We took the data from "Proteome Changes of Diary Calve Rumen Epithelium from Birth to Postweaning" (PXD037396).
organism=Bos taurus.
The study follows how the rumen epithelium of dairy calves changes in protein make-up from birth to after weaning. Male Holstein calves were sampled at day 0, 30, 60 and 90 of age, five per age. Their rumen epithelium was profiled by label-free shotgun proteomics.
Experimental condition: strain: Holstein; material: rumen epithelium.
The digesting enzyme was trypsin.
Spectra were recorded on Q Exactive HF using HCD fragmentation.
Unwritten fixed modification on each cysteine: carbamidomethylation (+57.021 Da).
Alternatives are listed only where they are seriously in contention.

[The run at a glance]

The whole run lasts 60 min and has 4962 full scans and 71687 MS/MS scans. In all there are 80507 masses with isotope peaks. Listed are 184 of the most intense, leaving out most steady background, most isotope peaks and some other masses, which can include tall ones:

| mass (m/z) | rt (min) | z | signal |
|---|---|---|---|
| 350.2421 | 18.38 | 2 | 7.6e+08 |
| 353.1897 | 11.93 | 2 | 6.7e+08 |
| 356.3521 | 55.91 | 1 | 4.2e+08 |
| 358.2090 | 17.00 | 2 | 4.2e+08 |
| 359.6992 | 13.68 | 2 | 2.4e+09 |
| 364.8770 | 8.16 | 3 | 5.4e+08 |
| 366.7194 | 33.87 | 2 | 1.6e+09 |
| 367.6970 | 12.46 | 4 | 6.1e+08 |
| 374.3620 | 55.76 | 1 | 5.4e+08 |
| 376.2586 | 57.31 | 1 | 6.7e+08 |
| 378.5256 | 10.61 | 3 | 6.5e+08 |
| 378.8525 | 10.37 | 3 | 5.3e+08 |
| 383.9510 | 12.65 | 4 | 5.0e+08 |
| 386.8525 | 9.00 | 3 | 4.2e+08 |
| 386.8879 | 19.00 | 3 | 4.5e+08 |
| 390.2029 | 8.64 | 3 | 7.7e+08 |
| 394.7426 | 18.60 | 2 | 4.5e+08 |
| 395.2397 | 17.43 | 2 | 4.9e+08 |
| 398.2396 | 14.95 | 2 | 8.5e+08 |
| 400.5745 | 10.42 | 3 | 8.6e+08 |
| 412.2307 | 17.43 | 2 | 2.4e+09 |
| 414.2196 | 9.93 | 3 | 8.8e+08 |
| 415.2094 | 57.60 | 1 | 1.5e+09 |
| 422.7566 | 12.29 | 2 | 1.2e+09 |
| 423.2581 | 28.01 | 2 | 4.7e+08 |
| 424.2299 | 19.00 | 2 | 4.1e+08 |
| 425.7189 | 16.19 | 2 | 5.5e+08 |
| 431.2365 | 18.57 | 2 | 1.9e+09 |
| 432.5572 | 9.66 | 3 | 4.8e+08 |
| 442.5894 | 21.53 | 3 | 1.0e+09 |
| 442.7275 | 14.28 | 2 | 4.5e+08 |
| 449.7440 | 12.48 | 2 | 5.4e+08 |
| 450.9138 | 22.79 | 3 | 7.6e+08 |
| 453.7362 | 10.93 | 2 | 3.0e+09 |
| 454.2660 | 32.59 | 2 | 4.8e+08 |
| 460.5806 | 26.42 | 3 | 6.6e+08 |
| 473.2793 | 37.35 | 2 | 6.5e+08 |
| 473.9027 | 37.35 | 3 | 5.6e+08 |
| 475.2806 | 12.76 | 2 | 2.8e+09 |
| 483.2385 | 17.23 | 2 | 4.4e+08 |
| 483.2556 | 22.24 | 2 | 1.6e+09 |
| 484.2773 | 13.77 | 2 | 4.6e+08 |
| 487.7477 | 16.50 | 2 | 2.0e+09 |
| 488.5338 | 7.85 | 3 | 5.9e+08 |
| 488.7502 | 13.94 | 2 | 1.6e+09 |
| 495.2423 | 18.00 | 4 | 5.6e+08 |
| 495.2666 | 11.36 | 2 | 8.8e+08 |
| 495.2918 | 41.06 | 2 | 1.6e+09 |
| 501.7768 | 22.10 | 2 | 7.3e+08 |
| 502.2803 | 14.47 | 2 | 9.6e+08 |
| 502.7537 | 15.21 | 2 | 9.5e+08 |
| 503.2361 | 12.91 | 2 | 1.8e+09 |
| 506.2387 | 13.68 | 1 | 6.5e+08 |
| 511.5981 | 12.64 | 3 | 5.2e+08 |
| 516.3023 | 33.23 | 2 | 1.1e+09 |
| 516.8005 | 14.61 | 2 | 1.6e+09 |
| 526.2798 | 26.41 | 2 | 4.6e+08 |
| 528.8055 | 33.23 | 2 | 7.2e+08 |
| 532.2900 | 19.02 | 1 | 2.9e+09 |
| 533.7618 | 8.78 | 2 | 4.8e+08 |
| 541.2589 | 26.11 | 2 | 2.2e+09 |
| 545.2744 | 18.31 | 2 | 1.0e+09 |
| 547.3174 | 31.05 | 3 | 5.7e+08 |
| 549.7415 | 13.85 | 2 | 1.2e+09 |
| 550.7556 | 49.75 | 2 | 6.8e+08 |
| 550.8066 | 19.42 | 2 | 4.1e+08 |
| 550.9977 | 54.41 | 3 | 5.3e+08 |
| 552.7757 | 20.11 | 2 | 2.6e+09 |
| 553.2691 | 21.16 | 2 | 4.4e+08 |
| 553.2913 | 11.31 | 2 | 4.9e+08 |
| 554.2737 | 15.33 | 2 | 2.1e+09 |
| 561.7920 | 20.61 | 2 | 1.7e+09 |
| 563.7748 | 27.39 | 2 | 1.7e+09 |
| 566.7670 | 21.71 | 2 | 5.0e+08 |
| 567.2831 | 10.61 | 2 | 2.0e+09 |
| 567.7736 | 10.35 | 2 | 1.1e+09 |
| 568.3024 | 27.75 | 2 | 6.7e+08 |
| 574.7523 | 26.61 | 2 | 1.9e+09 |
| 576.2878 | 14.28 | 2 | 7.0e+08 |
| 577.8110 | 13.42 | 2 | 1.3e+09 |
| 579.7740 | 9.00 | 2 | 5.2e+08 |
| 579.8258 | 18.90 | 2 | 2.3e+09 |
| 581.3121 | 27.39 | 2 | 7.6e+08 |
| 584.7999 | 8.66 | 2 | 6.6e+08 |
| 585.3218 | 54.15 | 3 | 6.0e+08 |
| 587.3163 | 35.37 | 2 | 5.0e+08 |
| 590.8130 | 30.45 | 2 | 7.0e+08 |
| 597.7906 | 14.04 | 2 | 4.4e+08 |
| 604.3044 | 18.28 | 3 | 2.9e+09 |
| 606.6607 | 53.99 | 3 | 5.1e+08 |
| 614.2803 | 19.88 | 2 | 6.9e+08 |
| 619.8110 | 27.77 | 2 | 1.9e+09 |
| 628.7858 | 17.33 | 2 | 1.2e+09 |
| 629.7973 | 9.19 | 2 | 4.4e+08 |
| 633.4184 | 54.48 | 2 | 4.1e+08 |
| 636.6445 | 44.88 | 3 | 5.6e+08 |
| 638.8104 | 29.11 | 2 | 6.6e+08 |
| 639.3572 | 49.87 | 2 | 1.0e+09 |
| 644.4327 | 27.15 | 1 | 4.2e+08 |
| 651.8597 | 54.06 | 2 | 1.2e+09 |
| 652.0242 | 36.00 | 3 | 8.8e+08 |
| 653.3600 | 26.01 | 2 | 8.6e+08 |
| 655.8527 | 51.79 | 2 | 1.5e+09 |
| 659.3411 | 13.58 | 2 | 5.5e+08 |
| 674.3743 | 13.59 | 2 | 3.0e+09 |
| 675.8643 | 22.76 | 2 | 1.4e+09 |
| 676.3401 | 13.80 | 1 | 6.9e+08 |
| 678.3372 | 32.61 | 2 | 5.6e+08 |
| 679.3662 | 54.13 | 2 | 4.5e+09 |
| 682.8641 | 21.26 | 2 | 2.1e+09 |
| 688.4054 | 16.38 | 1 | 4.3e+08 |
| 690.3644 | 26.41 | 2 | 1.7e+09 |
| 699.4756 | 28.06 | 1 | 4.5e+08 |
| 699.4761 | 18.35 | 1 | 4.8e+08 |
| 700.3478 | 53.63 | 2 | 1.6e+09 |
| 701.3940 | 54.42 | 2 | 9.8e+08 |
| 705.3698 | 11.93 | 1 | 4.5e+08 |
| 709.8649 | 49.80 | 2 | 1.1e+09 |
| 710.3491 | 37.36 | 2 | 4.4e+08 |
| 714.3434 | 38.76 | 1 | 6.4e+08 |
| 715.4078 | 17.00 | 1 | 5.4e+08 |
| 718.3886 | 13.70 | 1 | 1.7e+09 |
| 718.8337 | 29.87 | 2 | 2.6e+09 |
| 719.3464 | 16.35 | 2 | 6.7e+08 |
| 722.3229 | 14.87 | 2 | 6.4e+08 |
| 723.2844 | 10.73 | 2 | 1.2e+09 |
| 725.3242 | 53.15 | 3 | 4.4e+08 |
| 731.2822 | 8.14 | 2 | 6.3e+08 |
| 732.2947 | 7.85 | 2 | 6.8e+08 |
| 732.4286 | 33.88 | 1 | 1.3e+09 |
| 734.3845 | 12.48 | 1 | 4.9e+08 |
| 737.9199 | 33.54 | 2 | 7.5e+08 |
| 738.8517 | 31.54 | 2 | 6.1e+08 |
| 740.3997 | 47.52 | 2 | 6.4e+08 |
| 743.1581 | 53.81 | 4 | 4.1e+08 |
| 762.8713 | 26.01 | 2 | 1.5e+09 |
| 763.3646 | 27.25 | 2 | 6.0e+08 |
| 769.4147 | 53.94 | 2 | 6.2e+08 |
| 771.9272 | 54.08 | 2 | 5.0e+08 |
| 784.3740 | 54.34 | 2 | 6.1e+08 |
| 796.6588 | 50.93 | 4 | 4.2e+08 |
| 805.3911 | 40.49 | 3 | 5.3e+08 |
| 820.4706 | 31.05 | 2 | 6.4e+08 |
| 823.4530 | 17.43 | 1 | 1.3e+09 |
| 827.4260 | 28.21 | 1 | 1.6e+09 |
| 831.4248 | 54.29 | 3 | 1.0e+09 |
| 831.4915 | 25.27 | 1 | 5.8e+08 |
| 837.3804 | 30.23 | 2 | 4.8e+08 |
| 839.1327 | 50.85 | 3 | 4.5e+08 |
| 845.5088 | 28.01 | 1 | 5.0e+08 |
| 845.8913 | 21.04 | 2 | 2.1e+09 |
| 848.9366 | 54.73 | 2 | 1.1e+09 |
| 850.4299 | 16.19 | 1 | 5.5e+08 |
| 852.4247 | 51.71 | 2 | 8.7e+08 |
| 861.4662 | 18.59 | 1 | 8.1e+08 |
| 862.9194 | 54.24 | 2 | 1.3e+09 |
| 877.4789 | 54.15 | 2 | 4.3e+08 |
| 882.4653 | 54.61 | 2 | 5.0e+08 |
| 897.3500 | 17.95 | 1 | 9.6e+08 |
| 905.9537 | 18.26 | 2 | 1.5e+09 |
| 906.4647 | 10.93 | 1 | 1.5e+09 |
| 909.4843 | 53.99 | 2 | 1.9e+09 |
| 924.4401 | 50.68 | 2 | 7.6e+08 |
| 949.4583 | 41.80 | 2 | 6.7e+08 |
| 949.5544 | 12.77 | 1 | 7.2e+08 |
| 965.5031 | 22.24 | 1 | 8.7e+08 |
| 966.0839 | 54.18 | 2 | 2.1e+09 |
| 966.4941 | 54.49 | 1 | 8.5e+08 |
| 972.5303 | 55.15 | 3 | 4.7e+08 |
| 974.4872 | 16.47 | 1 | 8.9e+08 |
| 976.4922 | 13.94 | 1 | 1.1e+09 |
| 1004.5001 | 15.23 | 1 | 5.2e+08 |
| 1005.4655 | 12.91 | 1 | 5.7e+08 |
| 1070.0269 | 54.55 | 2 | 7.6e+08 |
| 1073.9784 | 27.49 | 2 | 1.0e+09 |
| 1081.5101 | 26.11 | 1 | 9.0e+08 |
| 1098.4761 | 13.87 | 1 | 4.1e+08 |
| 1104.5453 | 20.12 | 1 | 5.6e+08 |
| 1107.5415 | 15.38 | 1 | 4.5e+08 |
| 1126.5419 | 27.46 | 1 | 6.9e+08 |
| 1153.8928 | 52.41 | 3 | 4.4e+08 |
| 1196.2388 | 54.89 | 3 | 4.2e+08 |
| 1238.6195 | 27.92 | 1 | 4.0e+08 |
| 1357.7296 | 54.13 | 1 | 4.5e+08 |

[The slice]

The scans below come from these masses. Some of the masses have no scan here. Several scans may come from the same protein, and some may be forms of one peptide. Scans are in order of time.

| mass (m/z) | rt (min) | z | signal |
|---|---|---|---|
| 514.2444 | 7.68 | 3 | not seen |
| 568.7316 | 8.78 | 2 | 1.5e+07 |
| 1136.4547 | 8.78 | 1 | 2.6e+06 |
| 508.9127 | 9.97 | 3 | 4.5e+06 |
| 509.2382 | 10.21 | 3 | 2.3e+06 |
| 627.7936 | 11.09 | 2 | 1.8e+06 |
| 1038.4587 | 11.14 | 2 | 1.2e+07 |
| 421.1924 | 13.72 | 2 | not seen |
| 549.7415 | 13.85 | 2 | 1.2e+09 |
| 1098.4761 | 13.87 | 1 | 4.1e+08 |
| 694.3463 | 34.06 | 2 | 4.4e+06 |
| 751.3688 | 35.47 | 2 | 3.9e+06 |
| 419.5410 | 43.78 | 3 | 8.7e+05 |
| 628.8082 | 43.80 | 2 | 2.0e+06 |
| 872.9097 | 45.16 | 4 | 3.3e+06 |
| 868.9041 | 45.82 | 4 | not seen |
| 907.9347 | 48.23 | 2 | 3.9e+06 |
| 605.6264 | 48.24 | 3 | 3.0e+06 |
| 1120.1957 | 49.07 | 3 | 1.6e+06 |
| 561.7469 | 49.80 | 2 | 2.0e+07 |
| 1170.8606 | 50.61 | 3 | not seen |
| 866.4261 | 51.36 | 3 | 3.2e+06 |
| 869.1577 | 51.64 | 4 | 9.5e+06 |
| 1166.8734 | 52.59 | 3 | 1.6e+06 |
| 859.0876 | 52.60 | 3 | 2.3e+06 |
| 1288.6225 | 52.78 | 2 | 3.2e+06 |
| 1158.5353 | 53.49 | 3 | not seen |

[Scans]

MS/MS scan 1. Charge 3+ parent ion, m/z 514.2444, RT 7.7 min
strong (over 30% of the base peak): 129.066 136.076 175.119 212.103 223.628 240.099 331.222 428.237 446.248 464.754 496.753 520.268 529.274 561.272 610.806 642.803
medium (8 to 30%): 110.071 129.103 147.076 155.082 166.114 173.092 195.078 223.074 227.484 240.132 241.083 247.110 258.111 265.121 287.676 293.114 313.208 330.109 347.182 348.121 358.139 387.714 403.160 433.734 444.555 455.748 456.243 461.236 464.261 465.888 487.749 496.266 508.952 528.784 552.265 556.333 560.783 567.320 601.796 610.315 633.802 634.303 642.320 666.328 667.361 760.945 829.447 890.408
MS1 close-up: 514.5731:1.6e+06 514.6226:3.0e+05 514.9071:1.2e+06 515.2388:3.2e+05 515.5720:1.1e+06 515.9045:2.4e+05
Interpreted peaks: 175.12 y1; 331.22 y2; 166.11 y2²⁺; 496.27 y8²⁺; 560.78 y9²⁺; 642.32 y10²⁺; 258.11 b2; 428.24 y3-NH3; 556.33 y4-NH3; 464.26 y8-CH4SO²⁺; 487.75 y8-NH3²⁺; 528.78 y9-CH4SO²⁺; 552.27 y9-NH3²⁺; 610.32 y10-CH4SO²⁺; 633.80 y10-NH3²⁺; 240.10 b2-H2O; 241.08 b2-NH3; 403.16 b3-H2O; 136.08 imm. Y
Call: EQYEAM(ox)AEKNRR
Assignment confidence: 90%
Source protein: KRT15 protein (KRT15, Q17QL7)

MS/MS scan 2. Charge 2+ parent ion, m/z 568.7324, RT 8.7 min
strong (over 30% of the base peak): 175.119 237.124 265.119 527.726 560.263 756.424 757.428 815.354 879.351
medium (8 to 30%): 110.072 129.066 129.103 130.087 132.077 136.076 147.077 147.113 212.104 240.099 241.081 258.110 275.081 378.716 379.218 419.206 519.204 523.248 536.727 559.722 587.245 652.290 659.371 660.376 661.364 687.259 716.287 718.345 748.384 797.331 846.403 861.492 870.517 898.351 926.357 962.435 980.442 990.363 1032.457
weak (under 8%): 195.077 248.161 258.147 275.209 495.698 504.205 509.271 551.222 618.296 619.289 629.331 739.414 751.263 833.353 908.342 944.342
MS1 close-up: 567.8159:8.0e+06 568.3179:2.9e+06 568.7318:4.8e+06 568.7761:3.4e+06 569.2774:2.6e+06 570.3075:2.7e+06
Interpreted peaks: 147.11 y1; 587.25 y5; 716.29 y6; 879.35 y7; 504.21 y8²⁺; 258.11 b2; 990.36 b8; 129.10 y1-H2O; 130.09 y1-NH3; 523.25 y5-CH4SO; 652.29 y6-CH4SO; 815.35 y7-CH4SO; 495.70 y8-NH3²⁺; 240.10 b2-H2O; 241.08 b2-NH3; 751.26 b6-NH3; 536.73 parent-CH4SO²⁺; 559.72 parent-H2O²⁺; 136.08 imm. Y
Call: EQYEAM(ox)AEK with a sodium ion in place of a proton (+21.982 Da) (unlocalised)
Assignment confidence: 90%
Source protein: KRT15 protein (KRT15, Q17QL7)

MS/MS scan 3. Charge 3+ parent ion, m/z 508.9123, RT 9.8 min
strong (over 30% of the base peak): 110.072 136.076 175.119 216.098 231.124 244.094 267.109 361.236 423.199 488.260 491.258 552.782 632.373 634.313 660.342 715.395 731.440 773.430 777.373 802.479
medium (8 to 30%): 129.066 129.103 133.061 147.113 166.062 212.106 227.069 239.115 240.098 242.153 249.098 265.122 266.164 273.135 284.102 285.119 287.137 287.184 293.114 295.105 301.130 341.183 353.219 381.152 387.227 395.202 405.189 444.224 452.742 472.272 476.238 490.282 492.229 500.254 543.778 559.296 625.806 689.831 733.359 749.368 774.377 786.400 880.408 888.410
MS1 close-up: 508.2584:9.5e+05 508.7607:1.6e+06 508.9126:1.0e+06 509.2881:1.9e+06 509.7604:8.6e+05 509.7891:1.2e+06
Against scan 1, this peptide measures about 16.00 Da lighter. The peaks in common include that scan's y1. Moved by the same mass, divided by the ion's charge: that scan's y8²⁺ to 488.26, y9²⁺ to 552.78, y10²⁺ to 634.31.
Interpreted peaks: 175.12 y1; 287.18 y4²⁺; 773.43 y6; 387.23 y6²⁺; 452.74 y7²⁺; 488.26 y8²⁺; 552.78 y9²⁺; 634.31 y10²⁺; 444.22 y7-NH3²⁺; 543.78 y9-H2O²⁺; 625.81 y10-NH3²⁺; 689.83 y11-NH3²⁺; 240.10 b2-H2O; 136.08 imm. Y
Call: EQYEAMAEKNRR
Assignment confidence: 99%
Source protein: KRT15 protein (KRT15, Q17QL7)
Further peaks fit a co-eluting peptide: TNAVSEIKR/2 at m/z 509.29, with 216.10 b2; 287.14 b3; 632.37 y5; 731.44 y6; 802.48 y7

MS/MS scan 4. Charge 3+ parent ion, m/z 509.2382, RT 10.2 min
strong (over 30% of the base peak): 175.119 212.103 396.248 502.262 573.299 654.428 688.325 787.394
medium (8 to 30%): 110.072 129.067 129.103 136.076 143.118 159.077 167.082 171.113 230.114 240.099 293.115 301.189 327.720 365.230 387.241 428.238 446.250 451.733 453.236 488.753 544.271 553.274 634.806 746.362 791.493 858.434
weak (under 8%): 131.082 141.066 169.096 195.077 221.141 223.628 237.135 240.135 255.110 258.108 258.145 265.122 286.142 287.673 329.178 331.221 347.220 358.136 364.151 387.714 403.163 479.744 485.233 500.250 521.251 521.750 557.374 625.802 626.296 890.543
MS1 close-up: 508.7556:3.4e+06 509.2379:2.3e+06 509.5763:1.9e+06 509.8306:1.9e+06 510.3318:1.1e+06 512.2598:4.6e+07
Compared with scan 3, this peptide measures about 0.98 Da heavier. The peaks in common include that scan's y1. Moved by the same mass, divided by the ion's charge: scan 3's y4²⁺ to 287.67, y6²⁺ to 387.71, y7²⁺ to 453.24, y8²⁺ to 488.75, y9²⁺ to 553.27.
Interpreted peaks: 175.12 y1; 331.22 y2; 446.25 y3; 223.63 y3²⁺; 287.67 y4²⁺; 387.71 y6²⁺; 453.24 y7²⁺; 488.75 y8²⁺; 553.27 y9²⁺; 634.81 y10²⁺; 258.11 b2; 428.24 y3-H2O; 479.74 y8-H2O²⁺; 544.27 y9-H2O²⁺; 625.80 y10-H2O²⁺; 626.30 y10-NH3²⁺; 240.10 b2-H2O; 403.16 b3-H2O; 230.11 a2; 364.15 internal YEA; 136.08 imm. Y
Call: EQYEAMAEKN(deam)RR
Assignment confidence: 98%
Source protein: KRT15 protein (KRT15, Q17QL7)

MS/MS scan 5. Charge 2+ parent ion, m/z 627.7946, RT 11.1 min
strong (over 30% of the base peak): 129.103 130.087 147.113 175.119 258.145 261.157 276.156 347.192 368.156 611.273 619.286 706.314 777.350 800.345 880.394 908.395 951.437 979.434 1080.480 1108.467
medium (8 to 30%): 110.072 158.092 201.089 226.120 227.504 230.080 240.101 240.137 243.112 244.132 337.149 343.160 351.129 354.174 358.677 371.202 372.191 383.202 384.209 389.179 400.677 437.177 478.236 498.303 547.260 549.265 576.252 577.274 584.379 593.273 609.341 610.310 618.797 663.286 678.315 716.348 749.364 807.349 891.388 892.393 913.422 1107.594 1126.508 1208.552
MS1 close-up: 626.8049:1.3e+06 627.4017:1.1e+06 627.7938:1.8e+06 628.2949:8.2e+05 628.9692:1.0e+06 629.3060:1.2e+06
Interpreted peaks: 147.11 y1; 276.16 y2; 347.19 y3; 478.24 y4; 549.27 y5; 678.32 y6; 577.27 b4; 706.31 b5; 777.35 b6; 389.18 b6²⁺; 908.40 b7; 979.43 b8; 1108.47 b9; 129.10 y1-H2O; 130.09 y1-NH3; 258.15 y2-H2O; 951.44 y8-H2O; 1080.48 y9-H2O; 880.39 a7; 618.80 parent-H2O²⁺; 619.29 parent-NH3²⁺; 201.09 internal EA
Call: REQYEAMAEK
Assignment confidence: 99%
Source protein: KRT15 protein (KRT15, Q17QL7)

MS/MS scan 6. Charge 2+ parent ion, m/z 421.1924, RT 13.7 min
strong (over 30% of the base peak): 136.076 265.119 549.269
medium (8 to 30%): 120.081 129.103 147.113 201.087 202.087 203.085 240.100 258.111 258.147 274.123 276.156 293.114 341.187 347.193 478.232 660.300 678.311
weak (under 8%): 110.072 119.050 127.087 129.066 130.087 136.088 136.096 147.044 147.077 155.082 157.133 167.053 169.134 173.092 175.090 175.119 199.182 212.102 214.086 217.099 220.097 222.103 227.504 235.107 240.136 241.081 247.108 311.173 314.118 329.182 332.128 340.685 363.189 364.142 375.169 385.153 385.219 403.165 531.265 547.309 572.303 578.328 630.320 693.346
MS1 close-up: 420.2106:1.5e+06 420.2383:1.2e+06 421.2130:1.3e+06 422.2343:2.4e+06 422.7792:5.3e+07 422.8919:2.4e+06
Against scan 5, this peptide measures about 413.20 Da lighter. The peaks in common include scan 5's y1, y2, y3, y4, y5 and y6. Shifted by that mass: scan 5's b5 to 293.11 (b2 here).
Interpreted peaks: 147.11 y1; 276.16 y2; 347.19 y3; 478.23 y4; 549.27 y5; 678.31 y6; 293.11 b2; 129.10 y1-H2O; 130.09 y1-NH3; 258.15 y2-H2O; 329.18 y3-H2O; 531.27 y5-H2O; 660.30 y6-H2O; 265.12 a2; 173.09 internal EA-CO; 175.09 internal AM-CO; 201.09 internal EA; 203.09 internal AM; 274.12 internal AMA; 314.12 internal EAM-H2O; 332.13 internal EAM; 403.17 internal EAMA; 136.08 imm. Y
Call: YEAMAEK
Assignment confidence: 99%
Source protein: KRT15 protein (KRT15, Q17QL7)

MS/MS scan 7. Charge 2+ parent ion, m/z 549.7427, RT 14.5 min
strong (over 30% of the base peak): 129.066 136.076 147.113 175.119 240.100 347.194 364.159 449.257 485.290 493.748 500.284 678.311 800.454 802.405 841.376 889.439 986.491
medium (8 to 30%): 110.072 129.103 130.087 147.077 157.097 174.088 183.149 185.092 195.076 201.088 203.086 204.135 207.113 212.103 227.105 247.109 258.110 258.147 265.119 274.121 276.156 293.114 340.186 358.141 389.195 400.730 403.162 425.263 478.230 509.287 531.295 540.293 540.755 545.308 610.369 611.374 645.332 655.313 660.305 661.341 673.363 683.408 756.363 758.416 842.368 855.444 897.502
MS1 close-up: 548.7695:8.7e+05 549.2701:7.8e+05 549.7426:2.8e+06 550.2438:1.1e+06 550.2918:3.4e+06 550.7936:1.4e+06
Relative to scan 5, this peptide measures about 156.10 Da lighter. The peaks in common include scan 5's y1, y2, y3, y4 and y6.
Interpreted peaks: 147.11 y1; 276.16 y2; 347.19 y3; 478.23 y4; 678.31 y6; 841.38 y7; 258.11 b2; 129.10 y1-H2O; 130.09 y1-NH3; 258.15 y2-H2O; 660.31 y6-H2O; 240.10 b2-H2O; 403.16 b3-H2O; 274.12 internal AMA; 136.08 imm. Y
Call: EQYEAMAEK
Assignment confidence: 99%
Source protein: KRT15 protein (KRT15, Q17QL7)
Further peaks fit a co-eluting peptide: IPSEQEQLR/2 at m/z 550.29, with 175.12 y1; 545.31 y4; 673.36 y5; 802.41 y6; 889.44 y7; 986.49 y8

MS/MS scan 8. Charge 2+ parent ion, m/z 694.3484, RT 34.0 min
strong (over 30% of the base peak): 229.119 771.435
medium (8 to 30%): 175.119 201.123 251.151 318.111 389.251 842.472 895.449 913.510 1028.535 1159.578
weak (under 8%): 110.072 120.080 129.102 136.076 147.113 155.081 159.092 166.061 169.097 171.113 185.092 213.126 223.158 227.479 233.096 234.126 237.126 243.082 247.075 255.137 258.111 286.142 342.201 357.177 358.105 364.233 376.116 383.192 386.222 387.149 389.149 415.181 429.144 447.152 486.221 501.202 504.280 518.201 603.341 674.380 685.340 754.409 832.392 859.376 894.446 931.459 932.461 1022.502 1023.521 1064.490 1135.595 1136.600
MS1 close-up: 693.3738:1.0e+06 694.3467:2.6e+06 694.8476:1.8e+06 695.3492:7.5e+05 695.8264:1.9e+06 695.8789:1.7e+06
Interpreted peaks: 175.12 y1; 389.25 y3; 504.28 y4; 603.34 y5; 674.38 y6; 771.44 y7; 386.22 y7²⁺; 842.47 y8; 913.51 y9; 1028.54 y10; 1159.58 y11; 229.12 b2; 754.41 y7-NH3; 201.12 a2; 685.34 parent-H2O²⁺; 169.10 internal AP; 171.11 internal AV; 247.08 internal MD; 258.11 internal DAA; 286.14 internal AVD; 318.11 internal MDA; 358.11 internal EMD-H2O; 376.12 internal EMD; 383.19 internal PAVD; 389.15 internal MDAA; 447.15 internal EMDA
Call: VEMDAAPAVDLTR
Assignment confidence: 99%
Source protein: KRT15 protein (KRT15, Q17QL7)

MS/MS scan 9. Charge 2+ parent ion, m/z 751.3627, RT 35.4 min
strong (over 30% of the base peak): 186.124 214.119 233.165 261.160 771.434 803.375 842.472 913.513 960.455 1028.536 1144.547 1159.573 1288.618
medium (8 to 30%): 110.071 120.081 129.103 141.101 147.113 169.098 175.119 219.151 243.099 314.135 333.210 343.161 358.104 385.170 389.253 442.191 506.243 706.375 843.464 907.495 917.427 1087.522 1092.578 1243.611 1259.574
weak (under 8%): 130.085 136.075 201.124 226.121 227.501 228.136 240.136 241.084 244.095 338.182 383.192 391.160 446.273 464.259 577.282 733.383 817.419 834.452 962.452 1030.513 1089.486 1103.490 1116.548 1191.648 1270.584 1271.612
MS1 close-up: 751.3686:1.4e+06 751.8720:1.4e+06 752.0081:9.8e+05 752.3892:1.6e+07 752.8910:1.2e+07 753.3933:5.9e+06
Compared with scan 8, the neutral mass is about 114.03 Da heavier. Recurring here: scan 8's y1, y3, y7, y8, y9, y10 and y11.
Interpreted peaks: 175.12 y1; 389.25 y3; 771.43 y7; 842.47 y8; 913.51 y9; 1028.54 y10; 1159.57 y11; 1288.62 y12; 214.12 b2; 343.16 b3; 186.12 a2; 141.10 internal AP-CO; 169.10 internal AP; 240.14 internal AAP; 383.19 internal PAVD
Call: NVEMDAAPAVDLTR
Assignment confidence: 90%
Source protein: KRT15 protein (KRT15, Q17QL7)

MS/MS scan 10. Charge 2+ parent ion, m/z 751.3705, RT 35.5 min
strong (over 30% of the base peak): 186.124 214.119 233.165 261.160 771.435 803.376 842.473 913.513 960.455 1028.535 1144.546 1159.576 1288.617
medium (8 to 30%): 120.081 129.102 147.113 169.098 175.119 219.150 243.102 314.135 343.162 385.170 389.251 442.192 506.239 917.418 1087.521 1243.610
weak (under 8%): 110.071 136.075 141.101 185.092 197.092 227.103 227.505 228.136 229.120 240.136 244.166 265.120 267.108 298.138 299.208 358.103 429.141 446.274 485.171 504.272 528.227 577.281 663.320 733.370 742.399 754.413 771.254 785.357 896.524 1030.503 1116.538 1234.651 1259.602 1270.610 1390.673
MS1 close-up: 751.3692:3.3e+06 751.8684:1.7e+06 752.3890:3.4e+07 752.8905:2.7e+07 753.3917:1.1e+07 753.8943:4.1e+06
The same precursor as scan 9 and at about the same time. Shared peaks include scan 9's y1, y3, y7, y8, y9, y10, y11 and y12.
Interpreted peaks: 175.12 y1; 389.25 y3; 504.27 y4; 771.44 y7; 842.47 y8; 913.51 y9; 1028.54 y10; 1159.58 y11; 1288.62 y12; 214.12 b2; 343.16 b3; 754.41 y7-NH3; 1270.61 y12-H2O; 197.09 b2-NH3; 186.12 a2; 141.10 internal AP-CO; 169.10 internal AP; 229.12 internal VE; 240.14 internal AAP
Call: NVEMDAAPAVDLTR
Assignment confidence: 99%
Source protein: KRT15 protein (KRT15, Q17QL7)

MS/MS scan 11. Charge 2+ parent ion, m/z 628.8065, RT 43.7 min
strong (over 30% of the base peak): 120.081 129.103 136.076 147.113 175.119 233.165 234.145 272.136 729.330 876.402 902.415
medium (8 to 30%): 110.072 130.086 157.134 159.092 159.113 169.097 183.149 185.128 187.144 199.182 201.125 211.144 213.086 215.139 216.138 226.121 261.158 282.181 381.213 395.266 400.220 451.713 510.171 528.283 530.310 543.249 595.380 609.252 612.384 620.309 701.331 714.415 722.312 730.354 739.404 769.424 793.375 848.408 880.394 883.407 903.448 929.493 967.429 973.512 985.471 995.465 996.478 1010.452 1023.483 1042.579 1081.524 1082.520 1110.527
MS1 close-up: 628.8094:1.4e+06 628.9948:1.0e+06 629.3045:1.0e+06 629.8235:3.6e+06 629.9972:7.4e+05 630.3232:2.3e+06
Interpreted peaks: 147.11 y1; 234.15 y2; 381.21 y3; 528.28 y4; 985.47 y8; 272.14 b2; 543.25 b5; 729.33 b6; 876.40 b7; 1023.48 b8; 129.10 y1-H2O; 130.09 y1-NH3; 216.14 y2-H2O; 848.41 a7; 120.08 imm. F; 159.09 imm. W
Call: RDAEAWFFSK
Assignment confidence: 99%
Source protein: KRT15 protein (KRT15, Q17QL7)
Further peaks fit a co-eluting peptide: LPLAISPAGYPCDHVFK/3 at m/z 628.99, with 211.14 b2; 395.27 b4; 530.31 y4; 595.38 b6; 902.42 y7

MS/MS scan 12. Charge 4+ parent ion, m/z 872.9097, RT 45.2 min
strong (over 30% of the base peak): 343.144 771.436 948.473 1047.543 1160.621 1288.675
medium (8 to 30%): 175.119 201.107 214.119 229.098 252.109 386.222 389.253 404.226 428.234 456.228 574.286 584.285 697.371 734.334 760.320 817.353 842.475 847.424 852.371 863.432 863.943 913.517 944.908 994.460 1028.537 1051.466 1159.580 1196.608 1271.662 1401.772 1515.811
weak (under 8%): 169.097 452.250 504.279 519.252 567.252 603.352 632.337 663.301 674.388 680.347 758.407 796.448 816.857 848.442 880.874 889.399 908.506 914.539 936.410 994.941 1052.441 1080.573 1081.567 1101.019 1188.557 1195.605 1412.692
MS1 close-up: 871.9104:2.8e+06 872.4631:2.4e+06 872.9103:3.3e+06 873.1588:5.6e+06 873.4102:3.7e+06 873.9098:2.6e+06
Relative to scan 10, this peptide measures about 1986.88 Da heavier. The peaks in common include that scan's y1, y3, y4, y7, y8, y9, y10 and y11.
Interpreted peaks: 175.12 y1; 389.25 y3; 504.28 y4; 603.35 y5; 674.39 y6; 771.44 y7; 386.22 y7²⁺; 842.48 y8; 913.52 y9; 1028.54 y10; 1159.58 y11; 252.11 b2; 760.32 b12²⁺; 816.86 b13²⁺; 852.37 b14²⁺; 880.87 b15²⁺; 944.91 b16²⁺; 994.46 b17²⁺; 663.30 b17³⁺; 1051.47 b18²⁺; 1101.02 b19²⁺; 734.33 b19³⁺; 936.41 b16-NH3²⁺; 817.35 b13²⁺ isotope
Call: NHEEEM(ox)KEFSNQLAGQVNVEMDAAPAVDLTR
Assignment confidence: 99%
Source protein: KRT15 protein (KRT15, Q17QL7)

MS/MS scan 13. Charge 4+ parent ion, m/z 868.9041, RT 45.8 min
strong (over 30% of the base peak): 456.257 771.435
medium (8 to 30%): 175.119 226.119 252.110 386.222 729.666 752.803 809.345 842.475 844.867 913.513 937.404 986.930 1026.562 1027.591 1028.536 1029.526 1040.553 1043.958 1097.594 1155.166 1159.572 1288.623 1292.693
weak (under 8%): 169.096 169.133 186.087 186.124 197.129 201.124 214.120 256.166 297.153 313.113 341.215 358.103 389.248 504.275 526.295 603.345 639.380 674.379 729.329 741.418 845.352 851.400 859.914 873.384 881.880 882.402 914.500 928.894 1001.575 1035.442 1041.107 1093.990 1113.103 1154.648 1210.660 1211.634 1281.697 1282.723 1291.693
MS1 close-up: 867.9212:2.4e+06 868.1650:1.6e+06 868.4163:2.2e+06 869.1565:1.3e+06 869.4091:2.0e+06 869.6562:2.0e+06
Relative to scan 12, the neutral mass is about 16.02 Da lighter. Recurring here: scan 12's y5, y6, y7, y7²⁺, y8, y9, y10 and y11.
Interpreted peaks: 175.12 y1; 389.25 y3; 504.28 y4; 603.35 y5; 674.38 y6; 771.44 y7; 386.22 y7²⁺; 842.48 y8; 913.51 y9; 1028.54 y10; 1159.57 y11; 1288.62 y12; 252.11 b2; 186.12 y3-H2O²⁺
Call: NHEEEMKEFSNQLAGQVNVEMDAAPAVDLTR
Assignment confidence: 90%
Source protein: KRT15 protein (KRT15, Q17QL7)

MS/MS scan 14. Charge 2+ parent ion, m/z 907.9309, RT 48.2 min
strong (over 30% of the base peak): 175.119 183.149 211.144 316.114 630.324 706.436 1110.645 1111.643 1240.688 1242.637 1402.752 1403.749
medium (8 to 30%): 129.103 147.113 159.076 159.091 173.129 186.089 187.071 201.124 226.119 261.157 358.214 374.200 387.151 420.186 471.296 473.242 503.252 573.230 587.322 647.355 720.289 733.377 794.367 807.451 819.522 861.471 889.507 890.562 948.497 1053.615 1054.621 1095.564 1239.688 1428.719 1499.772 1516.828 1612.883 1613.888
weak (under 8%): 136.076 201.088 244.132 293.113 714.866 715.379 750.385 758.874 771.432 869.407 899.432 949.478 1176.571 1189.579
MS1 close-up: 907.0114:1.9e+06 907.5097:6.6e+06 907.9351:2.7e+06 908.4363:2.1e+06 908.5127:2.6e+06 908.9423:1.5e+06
Interpreted peaks: 147.11 y1; 261.16 y2; 733.38 y6; 861.47 y7; 948.50 y8; 1095.56 y9; 1242.64 y10; 1428.72 y11; 714.87 y11²⁺; 1499.77 y12; 750.39 y12²⁺; 187.07 b2; 316.11 b3; 387.15 b4; 573.23 b5; 720.29 b6; 129.10 y1-H2O; 244.13 y2-NH3; 159.08 a2; 899.43 parent-NH3²⁺; 159.09 imm. W
Call: DAEAWFFSKTEELNK
Assignment confidence: 99%
Source protein: KRT15 protein (KRT15, Q17QL7)

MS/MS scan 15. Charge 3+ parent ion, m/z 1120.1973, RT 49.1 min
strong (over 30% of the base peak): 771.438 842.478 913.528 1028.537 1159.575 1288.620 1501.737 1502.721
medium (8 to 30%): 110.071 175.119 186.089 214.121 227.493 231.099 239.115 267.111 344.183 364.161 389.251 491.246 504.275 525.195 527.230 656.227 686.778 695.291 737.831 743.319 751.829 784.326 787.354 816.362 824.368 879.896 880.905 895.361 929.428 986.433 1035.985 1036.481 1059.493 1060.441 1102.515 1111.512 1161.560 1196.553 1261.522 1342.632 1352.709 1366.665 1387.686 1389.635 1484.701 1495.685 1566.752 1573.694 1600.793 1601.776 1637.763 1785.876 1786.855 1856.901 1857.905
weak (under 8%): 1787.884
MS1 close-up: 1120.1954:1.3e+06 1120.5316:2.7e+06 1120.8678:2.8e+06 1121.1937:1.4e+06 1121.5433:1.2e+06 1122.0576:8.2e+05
Compared with scan 13, the neutral mass is about 114.02 Da lighter. The peaks in common include scan 13's y3, y4, y7, y8, y9, y10, y11 and y12.
Interpreted peaks: 175.12 y1; 389.25 y3; 504.28 y4; 771.44 y7; 842.48 y8; 913.53 y9; 1028.54 y10; 1159.58 y11; 1288.62 y12; 1387.69 y13; 1501.74 y14; 1600.79 y15; 1785.88 y17; 1856.90 y18; 267.11 b2; 525.20 b4; 656.23 b5; 784.33 b6; 1060.44 b8; 1261.52 b10; 695.29 b11²⁺; 751.83 b12²⁺; 1573.69 b13; 787.35 b13²⁺; 879.90 b15²⁺; 929.43 b16²⁺; 986.43 b17²⁺; 1035.99 b18²⁺; 1484.70 y14-NH3; 895.36 b7-H2O; 686.78 b11-NH3²⁺; 743.32 b12-NH3²⁺; 239.12 a2; 186.09 internal GQ; 214.12 internal VN; 110.07 imm. H; 1036.48 b18²⁺ isotope; 1857.91 y18 isotope
Call: HEEEMKEFSNQLAGQVNVEMDAAPAVDLTR
Assignment confidence: 99%
Source protein: KRT15 protein (KRT15, Q17QL7)

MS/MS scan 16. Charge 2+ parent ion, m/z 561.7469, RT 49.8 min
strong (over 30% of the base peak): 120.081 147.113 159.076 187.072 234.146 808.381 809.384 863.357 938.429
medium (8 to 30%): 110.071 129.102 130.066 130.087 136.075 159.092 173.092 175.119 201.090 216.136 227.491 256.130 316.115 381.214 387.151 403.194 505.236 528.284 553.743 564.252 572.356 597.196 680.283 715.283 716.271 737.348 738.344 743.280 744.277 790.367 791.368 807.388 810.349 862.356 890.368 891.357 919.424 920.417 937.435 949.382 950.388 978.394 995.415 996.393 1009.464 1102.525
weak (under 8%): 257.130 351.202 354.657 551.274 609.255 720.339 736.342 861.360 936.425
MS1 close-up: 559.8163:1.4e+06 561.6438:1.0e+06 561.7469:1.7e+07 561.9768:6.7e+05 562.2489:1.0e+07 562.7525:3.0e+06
Interpreted peaks: nothing assigned
Call: unidentified

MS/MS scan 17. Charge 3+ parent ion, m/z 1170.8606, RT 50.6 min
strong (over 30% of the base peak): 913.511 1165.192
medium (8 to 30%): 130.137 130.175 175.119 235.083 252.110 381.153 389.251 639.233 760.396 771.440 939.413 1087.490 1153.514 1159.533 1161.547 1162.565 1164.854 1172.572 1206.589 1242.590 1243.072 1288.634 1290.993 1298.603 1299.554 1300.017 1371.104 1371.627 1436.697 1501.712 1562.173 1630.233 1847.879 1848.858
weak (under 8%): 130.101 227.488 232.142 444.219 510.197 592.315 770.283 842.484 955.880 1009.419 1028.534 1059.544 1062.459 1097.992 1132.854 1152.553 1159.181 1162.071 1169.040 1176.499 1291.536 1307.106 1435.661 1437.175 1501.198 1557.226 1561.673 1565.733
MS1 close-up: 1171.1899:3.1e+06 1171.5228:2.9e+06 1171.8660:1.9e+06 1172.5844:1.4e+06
Interpreted peaks: nothing assigned
Call: no peptide assigned

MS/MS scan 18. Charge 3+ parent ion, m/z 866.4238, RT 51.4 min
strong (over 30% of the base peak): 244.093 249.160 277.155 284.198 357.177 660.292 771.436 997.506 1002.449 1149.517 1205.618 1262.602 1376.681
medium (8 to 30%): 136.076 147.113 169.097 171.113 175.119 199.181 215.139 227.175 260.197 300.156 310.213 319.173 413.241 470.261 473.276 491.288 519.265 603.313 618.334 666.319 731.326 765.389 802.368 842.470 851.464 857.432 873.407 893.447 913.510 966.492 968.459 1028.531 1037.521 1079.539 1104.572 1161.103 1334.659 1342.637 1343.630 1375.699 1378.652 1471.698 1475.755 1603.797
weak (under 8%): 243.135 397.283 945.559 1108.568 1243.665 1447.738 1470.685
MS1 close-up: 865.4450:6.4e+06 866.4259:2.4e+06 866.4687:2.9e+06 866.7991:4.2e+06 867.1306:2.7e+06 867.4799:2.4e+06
Interpreted peaks: 175.12 y1; 771.44 y7; 842.47 y8; 913.51 y9; 1028.53 y10
Call: EFSNQLAGQVNVEMDAAPAVDLTR + a sodium ion in place of a proton (+21.982 Da) (site open)
Assignment confidence: 40%
Runners-up: GRPSSSGTPREGPAGGTGGSGGPGGSLGSR, probability 10%
Source protein: KRT15 protein (KRT15, Q17QL7), if the peptide is right

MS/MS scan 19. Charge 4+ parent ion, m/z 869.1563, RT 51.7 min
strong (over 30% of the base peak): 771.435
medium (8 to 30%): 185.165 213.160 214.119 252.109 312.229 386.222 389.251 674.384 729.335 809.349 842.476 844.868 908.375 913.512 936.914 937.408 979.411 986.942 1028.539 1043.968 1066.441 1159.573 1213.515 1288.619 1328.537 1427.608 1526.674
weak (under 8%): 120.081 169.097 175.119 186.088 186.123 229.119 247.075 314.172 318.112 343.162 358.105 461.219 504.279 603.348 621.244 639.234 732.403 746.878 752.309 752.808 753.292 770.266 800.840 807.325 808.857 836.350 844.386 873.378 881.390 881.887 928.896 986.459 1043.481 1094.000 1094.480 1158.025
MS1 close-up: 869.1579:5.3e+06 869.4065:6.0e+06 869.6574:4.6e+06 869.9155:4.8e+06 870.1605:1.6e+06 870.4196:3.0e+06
Compared with scan 13, this peptide measures about 1.01 Da heavier. The peaks in common include scan 13's y6, y7, y7²⁺, y8, y9, y10, y11 and y12.
Interpreted peaks: 175.12 y1; 389.25 y3; 504.28 y4; 603.35 y5; 674.38 y6; 771.44 y7; 386.22 y7²⁺; 842.48 y8; 913.51 y9; 1028.54 y10; 1159.57 y11; 1288.62 y12; 252.11 b2; 639.23 b5; 752.81 b12²⁺; 809.35 b13²⁺; 844.87 b14²⁺; 873.38 b15²⁺; 937.41 b16²⁺; 986.94 b17²⁺; 1043.97 b18²⁺; 729.34 b19³⁺; 1158.03 b20²⁺; 186.12 y3-H2O²⁺; 800.84 b13-NH3²⁺; 836.35 b14-NH3²⁺; 928.90 b16-NH3²⁺; 169.10 internal AP; 186.09 internal GQ; 214.12 internal VN; 229.12 internal VE; 247.08 internal MD; 318.11 internal MDA; 343.16 internal NVE; 120.08 imm. F
Call: NHEEEMKEFSN(deam)QLAGQVNVEMDAAPAVDLTR
Assignment confidence: 80%
Runners-up: NHEEEMKEFSNQ(deam)LAGQVNVEMDAAPAVDLTR, probability 15%
Source protein: KRT15 protein (KRT15, Q17QL7)

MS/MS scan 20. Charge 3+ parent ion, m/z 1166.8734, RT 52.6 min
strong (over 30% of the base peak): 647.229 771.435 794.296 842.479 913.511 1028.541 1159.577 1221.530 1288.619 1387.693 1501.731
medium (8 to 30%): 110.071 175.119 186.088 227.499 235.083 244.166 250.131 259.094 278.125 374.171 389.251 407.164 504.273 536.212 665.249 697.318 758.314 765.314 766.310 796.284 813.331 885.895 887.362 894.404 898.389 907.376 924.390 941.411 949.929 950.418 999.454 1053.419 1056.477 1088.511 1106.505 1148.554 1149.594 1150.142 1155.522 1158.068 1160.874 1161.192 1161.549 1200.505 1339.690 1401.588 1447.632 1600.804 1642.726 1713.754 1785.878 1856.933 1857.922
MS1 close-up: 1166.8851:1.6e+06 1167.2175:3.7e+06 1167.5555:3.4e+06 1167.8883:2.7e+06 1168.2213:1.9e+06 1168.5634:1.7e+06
Compared with scan 13, the neutral mass is about 26.01 Da heavier. Shared peaks include scan 13's y3, y4, y7, y8, y9, y10, y11 and y12. Moved by the same mass: scan 13's b2 to 278.13.
Interpreted peaks: 175.12 y1; 389.25 y3; 504.27 y4; 771.44 y7; 842.48 y8; 913.51 y9; 1028.54 y10; 1159.58 y11; 1288.62 y12; 1387.69 y13; 1501.73 y14; 1600.80 y15; 1785.88 y17; 1856.93 y18; 278.13 b2; 407.16 b3; 536.21 b4; 665.25 b5; 796.28 b6; 924.39 b7; 1053.42 b8; 1200.51 b9; 1401.59 b11; 765.31 b12²⁺; 1642.73 b13; 1713.75 b14; 885.90 b15²⁺; 949.93 b16²⁺; 999.45 b17²⁺; 1056.48 b18²⁺; 907.38 b7-NH3; 941.41 b16-NH3²⁺; 250.13 a2; 1160.87 parent-H2O³⁺; 1161.19 parent-NH3³⁺; 186.09 internal GQ; 259.09 internal EE; 110.07 imm. H; 1857.92 y18 isotope
Call: (+26)-NHEEEMKEFSNQLAGQVNVEMDAAPAVDLTR
Assignment confidence: 85%
Source protein: KRT15 protein (KRT15, Q17QL7)

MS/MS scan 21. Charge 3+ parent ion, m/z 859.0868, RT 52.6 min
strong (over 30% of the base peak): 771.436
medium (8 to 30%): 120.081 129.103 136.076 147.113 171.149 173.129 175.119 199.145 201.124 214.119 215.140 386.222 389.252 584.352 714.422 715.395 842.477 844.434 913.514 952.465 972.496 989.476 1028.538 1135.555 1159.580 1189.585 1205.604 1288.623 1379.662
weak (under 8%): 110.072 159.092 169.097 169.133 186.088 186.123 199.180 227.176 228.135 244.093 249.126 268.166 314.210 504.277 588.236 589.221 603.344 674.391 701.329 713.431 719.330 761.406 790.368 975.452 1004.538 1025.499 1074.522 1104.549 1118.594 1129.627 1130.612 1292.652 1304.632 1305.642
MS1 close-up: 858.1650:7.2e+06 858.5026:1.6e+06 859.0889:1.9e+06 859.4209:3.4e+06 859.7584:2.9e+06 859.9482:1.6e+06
Against scan 15, this peptide measures about 783.33 Da lighter. Shared peaks include that scan's y3, y4, y7, y8, y9, y10, y11 and y12. Moved by the same mass: that scan's b13 to 790.37 (b7 here).
Interpreted peaks: 175.12 y1; 389.25 y3; 504.28 y4; 603.34 y5; 674.39 y6; 771.44 y7; 386.22 y7²⁺; 842.48 y8; 913.51 y9; 1028.54 y10; 1159.58 y11; 1288.62 y12; 719.33 b6; 790.37 b7; 975.45 b9; 1074.52 b10; 186.12 y3-H2O²⁺; 588.24 b5-H2O; 589.22 b5-NH3; 701.33 b6-H2O; 249.13 a2; 169.10 internal AP; 186.09 internal GQ; 214.12 internal VN; 215.14 internal LT; 228.14 internal QV; 268.17 internal PAV; 120.08 imm. F
Call: EFSNQLAGQVNVEMDAAPAVDLTR
Assignment confidence: 99%
Source protein: KRT15 protein (KRT15, Q17QL7)

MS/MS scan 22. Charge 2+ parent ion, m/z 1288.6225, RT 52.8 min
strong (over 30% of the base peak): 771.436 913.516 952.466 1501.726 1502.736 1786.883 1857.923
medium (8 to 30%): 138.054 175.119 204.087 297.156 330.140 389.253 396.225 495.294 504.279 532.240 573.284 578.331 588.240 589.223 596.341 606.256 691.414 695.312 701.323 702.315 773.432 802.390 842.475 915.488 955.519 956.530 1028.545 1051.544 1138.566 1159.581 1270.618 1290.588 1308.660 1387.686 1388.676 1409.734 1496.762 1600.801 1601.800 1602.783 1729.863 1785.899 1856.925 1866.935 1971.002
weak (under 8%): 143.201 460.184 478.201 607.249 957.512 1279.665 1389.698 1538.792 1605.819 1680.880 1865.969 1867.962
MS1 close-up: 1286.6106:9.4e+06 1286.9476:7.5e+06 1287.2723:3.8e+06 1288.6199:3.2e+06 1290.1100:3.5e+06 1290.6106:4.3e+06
Compared with scan 21, the neutral mass is about 0.99 Da heavier. The peaks in common include that scan's y1, y3, y4, y7, y8, y9, y10 and y11.
Interpreted peaks: 175.12 y1; 389.25 y3; 504.28 y4; 771.44 y7; 842.48 y8; 913.52 y9; 1028.55 y10; 1159.58 y11; 1387.69 y13; 1502.74 y14; 1601.80 y15; 1729.86 y16; 1786.88 y17; 1857.92 y18; 1971.00 y19; 478.20 b4; 606.26 b5; 460.18 b4-H2O; 588.24 b5-H2O; 589.22 b5-NH3; 701.32 b6-H2O; 702.32 b6-NH3; 1270.62 b12-H2O; 330.14 internal SNQ
Call: EFSNQLAGQVN(deam)VEMDAAPAVDLTR
Assignment confidence: 90%
Source protein: KRT15 protein (KRT15, Q17QL7)

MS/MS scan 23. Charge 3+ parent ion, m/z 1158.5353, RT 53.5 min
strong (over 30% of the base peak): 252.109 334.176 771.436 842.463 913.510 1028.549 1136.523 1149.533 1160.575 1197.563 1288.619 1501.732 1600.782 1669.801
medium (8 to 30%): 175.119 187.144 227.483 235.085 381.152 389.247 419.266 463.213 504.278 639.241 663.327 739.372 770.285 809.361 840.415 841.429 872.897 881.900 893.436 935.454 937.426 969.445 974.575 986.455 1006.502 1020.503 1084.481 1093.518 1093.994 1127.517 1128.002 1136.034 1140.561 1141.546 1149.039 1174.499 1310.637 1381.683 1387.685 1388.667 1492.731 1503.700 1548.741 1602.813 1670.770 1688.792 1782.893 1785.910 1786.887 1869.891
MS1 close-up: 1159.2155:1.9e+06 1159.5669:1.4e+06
Interpreted peaks: 175.12 y1; 389.25 y3; 504.28 y4; 771.44 y7; 842.46 y8; 913.51 y9; 1028.55 y10; 1288.62 y12; 1387.69 y13; 1501.73 y14; 1600.78 y15; 1785.91 y17; 893.44 y17²⁺; 252.11 b2; 381.15 b3; 639.24 b5; 770.29 b6; 1174.50 b9; 809.36 b13²⁺; 1141.55 y11-H2O; 235.09 b2-NH3; 1084.48 b19-H2O²⁺
Call: NHEEEMKEFSN(deam)QLAGQVNVEMDAAPAVDLTR
Assignment confidence: 45%
Runners-up: NHEEEMKEFSNQLAGQVNVEMDAAPAVDLTR isolated at M+1, probability 40%; NHEEEMKEFSNQ(deam)LAGQVNVEMDAAPAVDLTR, probability 5%
Source protein: KRT15 protein (KRT15, Q17QL7)

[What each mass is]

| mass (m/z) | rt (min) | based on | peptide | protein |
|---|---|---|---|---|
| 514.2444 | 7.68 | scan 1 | EQYEAM(ox)AEKNRR | KRT15 |
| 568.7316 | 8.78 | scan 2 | EQYEAM(ox)AEK, carrying a sodium ion in place of a proton (+21.982 Da) at an undetermined site | KRT15 |
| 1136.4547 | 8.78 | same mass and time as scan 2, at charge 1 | EQYEAM(ox)AEK plus a sodium ion in place of a proton (+21.982 Da), site not determined | KRT15 |
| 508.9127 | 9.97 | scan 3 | EQYEAMAEKNRR | KRT15 |
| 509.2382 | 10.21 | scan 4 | EQYEAMAEKN(deam)RR | KRT15 |
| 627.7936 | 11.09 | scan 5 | REQYEAMAEK | KRT15 |
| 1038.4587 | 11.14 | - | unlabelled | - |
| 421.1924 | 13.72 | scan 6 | YEAMAEK | KRT15 |
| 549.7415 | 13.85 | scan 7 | EQYEAMAEK | KRT15 |
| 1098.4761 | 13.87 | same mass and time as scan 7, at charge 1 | EQYEAMAEK | KRT15 |
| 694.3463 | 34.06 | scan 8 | VEMDAAPAVDLTR | KRT15 |
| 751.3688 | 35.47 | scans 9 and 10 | NVEMDAAPAVDLTR | KRT15 |
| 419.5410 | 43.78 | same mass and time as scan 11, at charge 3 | RDAEAWFFSK | KRT15 |
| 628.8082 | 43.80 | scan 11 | RDAEAWFFSK | KRT15 |
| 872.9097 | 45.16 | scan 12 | NHEEEM(ox)KEFSNQLAGQVNVEMDAAPAVDLTR | KRT15 |
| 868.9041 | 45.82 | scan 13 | NHEEEMKEFSNQLAGQVNVEMDAAPAVDLTR | KRT15 |
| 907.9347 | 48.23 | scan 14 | DAEAWFFSKTEELNK | KRT15 |
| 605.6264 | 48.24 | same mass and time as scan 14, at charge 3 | DAEAWFFSKTEELNK | KRT15 |
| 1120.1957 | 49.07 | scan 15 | HEEEMKEFSNQLAGQVNVEMDAAPAVDLTR | KRT15 |
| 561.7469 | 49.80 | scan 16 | unlabelled | - |
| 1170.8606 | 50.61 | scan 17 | unlabelled | - |
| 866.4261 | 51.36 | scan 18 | EFSNQLAGQVNVEMDAAPAVDLTR and a sodium ion in place of a proton (+21.982 Da), position not fixed by the fragments (only a guess) | KRT15, if the peptide is right |
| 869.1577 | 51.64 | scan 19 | NHEEEMKEFSN(deam)QLAGQVNVEMDAAPAVDLTR (site uncertain) | KRT15 |
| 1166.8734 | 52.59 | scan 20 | (+26)-NHEEEMKEFSNQLAGQVNVEMDAAPAVDLTR | KRT15 |
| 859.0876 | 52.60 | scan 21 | EFSNQLAGQVNVEMDAAPAVDLTR | KRT15 |
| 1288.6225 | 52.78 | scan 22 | EFSNQLAGQVN(deam)VEMDAAPAVDLTR | KRT15 |
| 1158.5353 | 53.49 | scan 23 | NHEEEMKEFSN(deam)QLAGQVNVEMDAAPAVDLTR (modification uncertain) | KRT15 |

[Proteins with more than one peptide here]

- Scans 1, 2, 3, 4, 5, 6, 7, 8, 9, 10, 11, 12, 13, 14, 15, 19, 20, 21, 22 and 23: 11 peptides of KRT15 protein (KRT15, Q17QL7). These scans cover residues 241-271 and 277-304 of its 453 residues. Scan 18 may belong here too.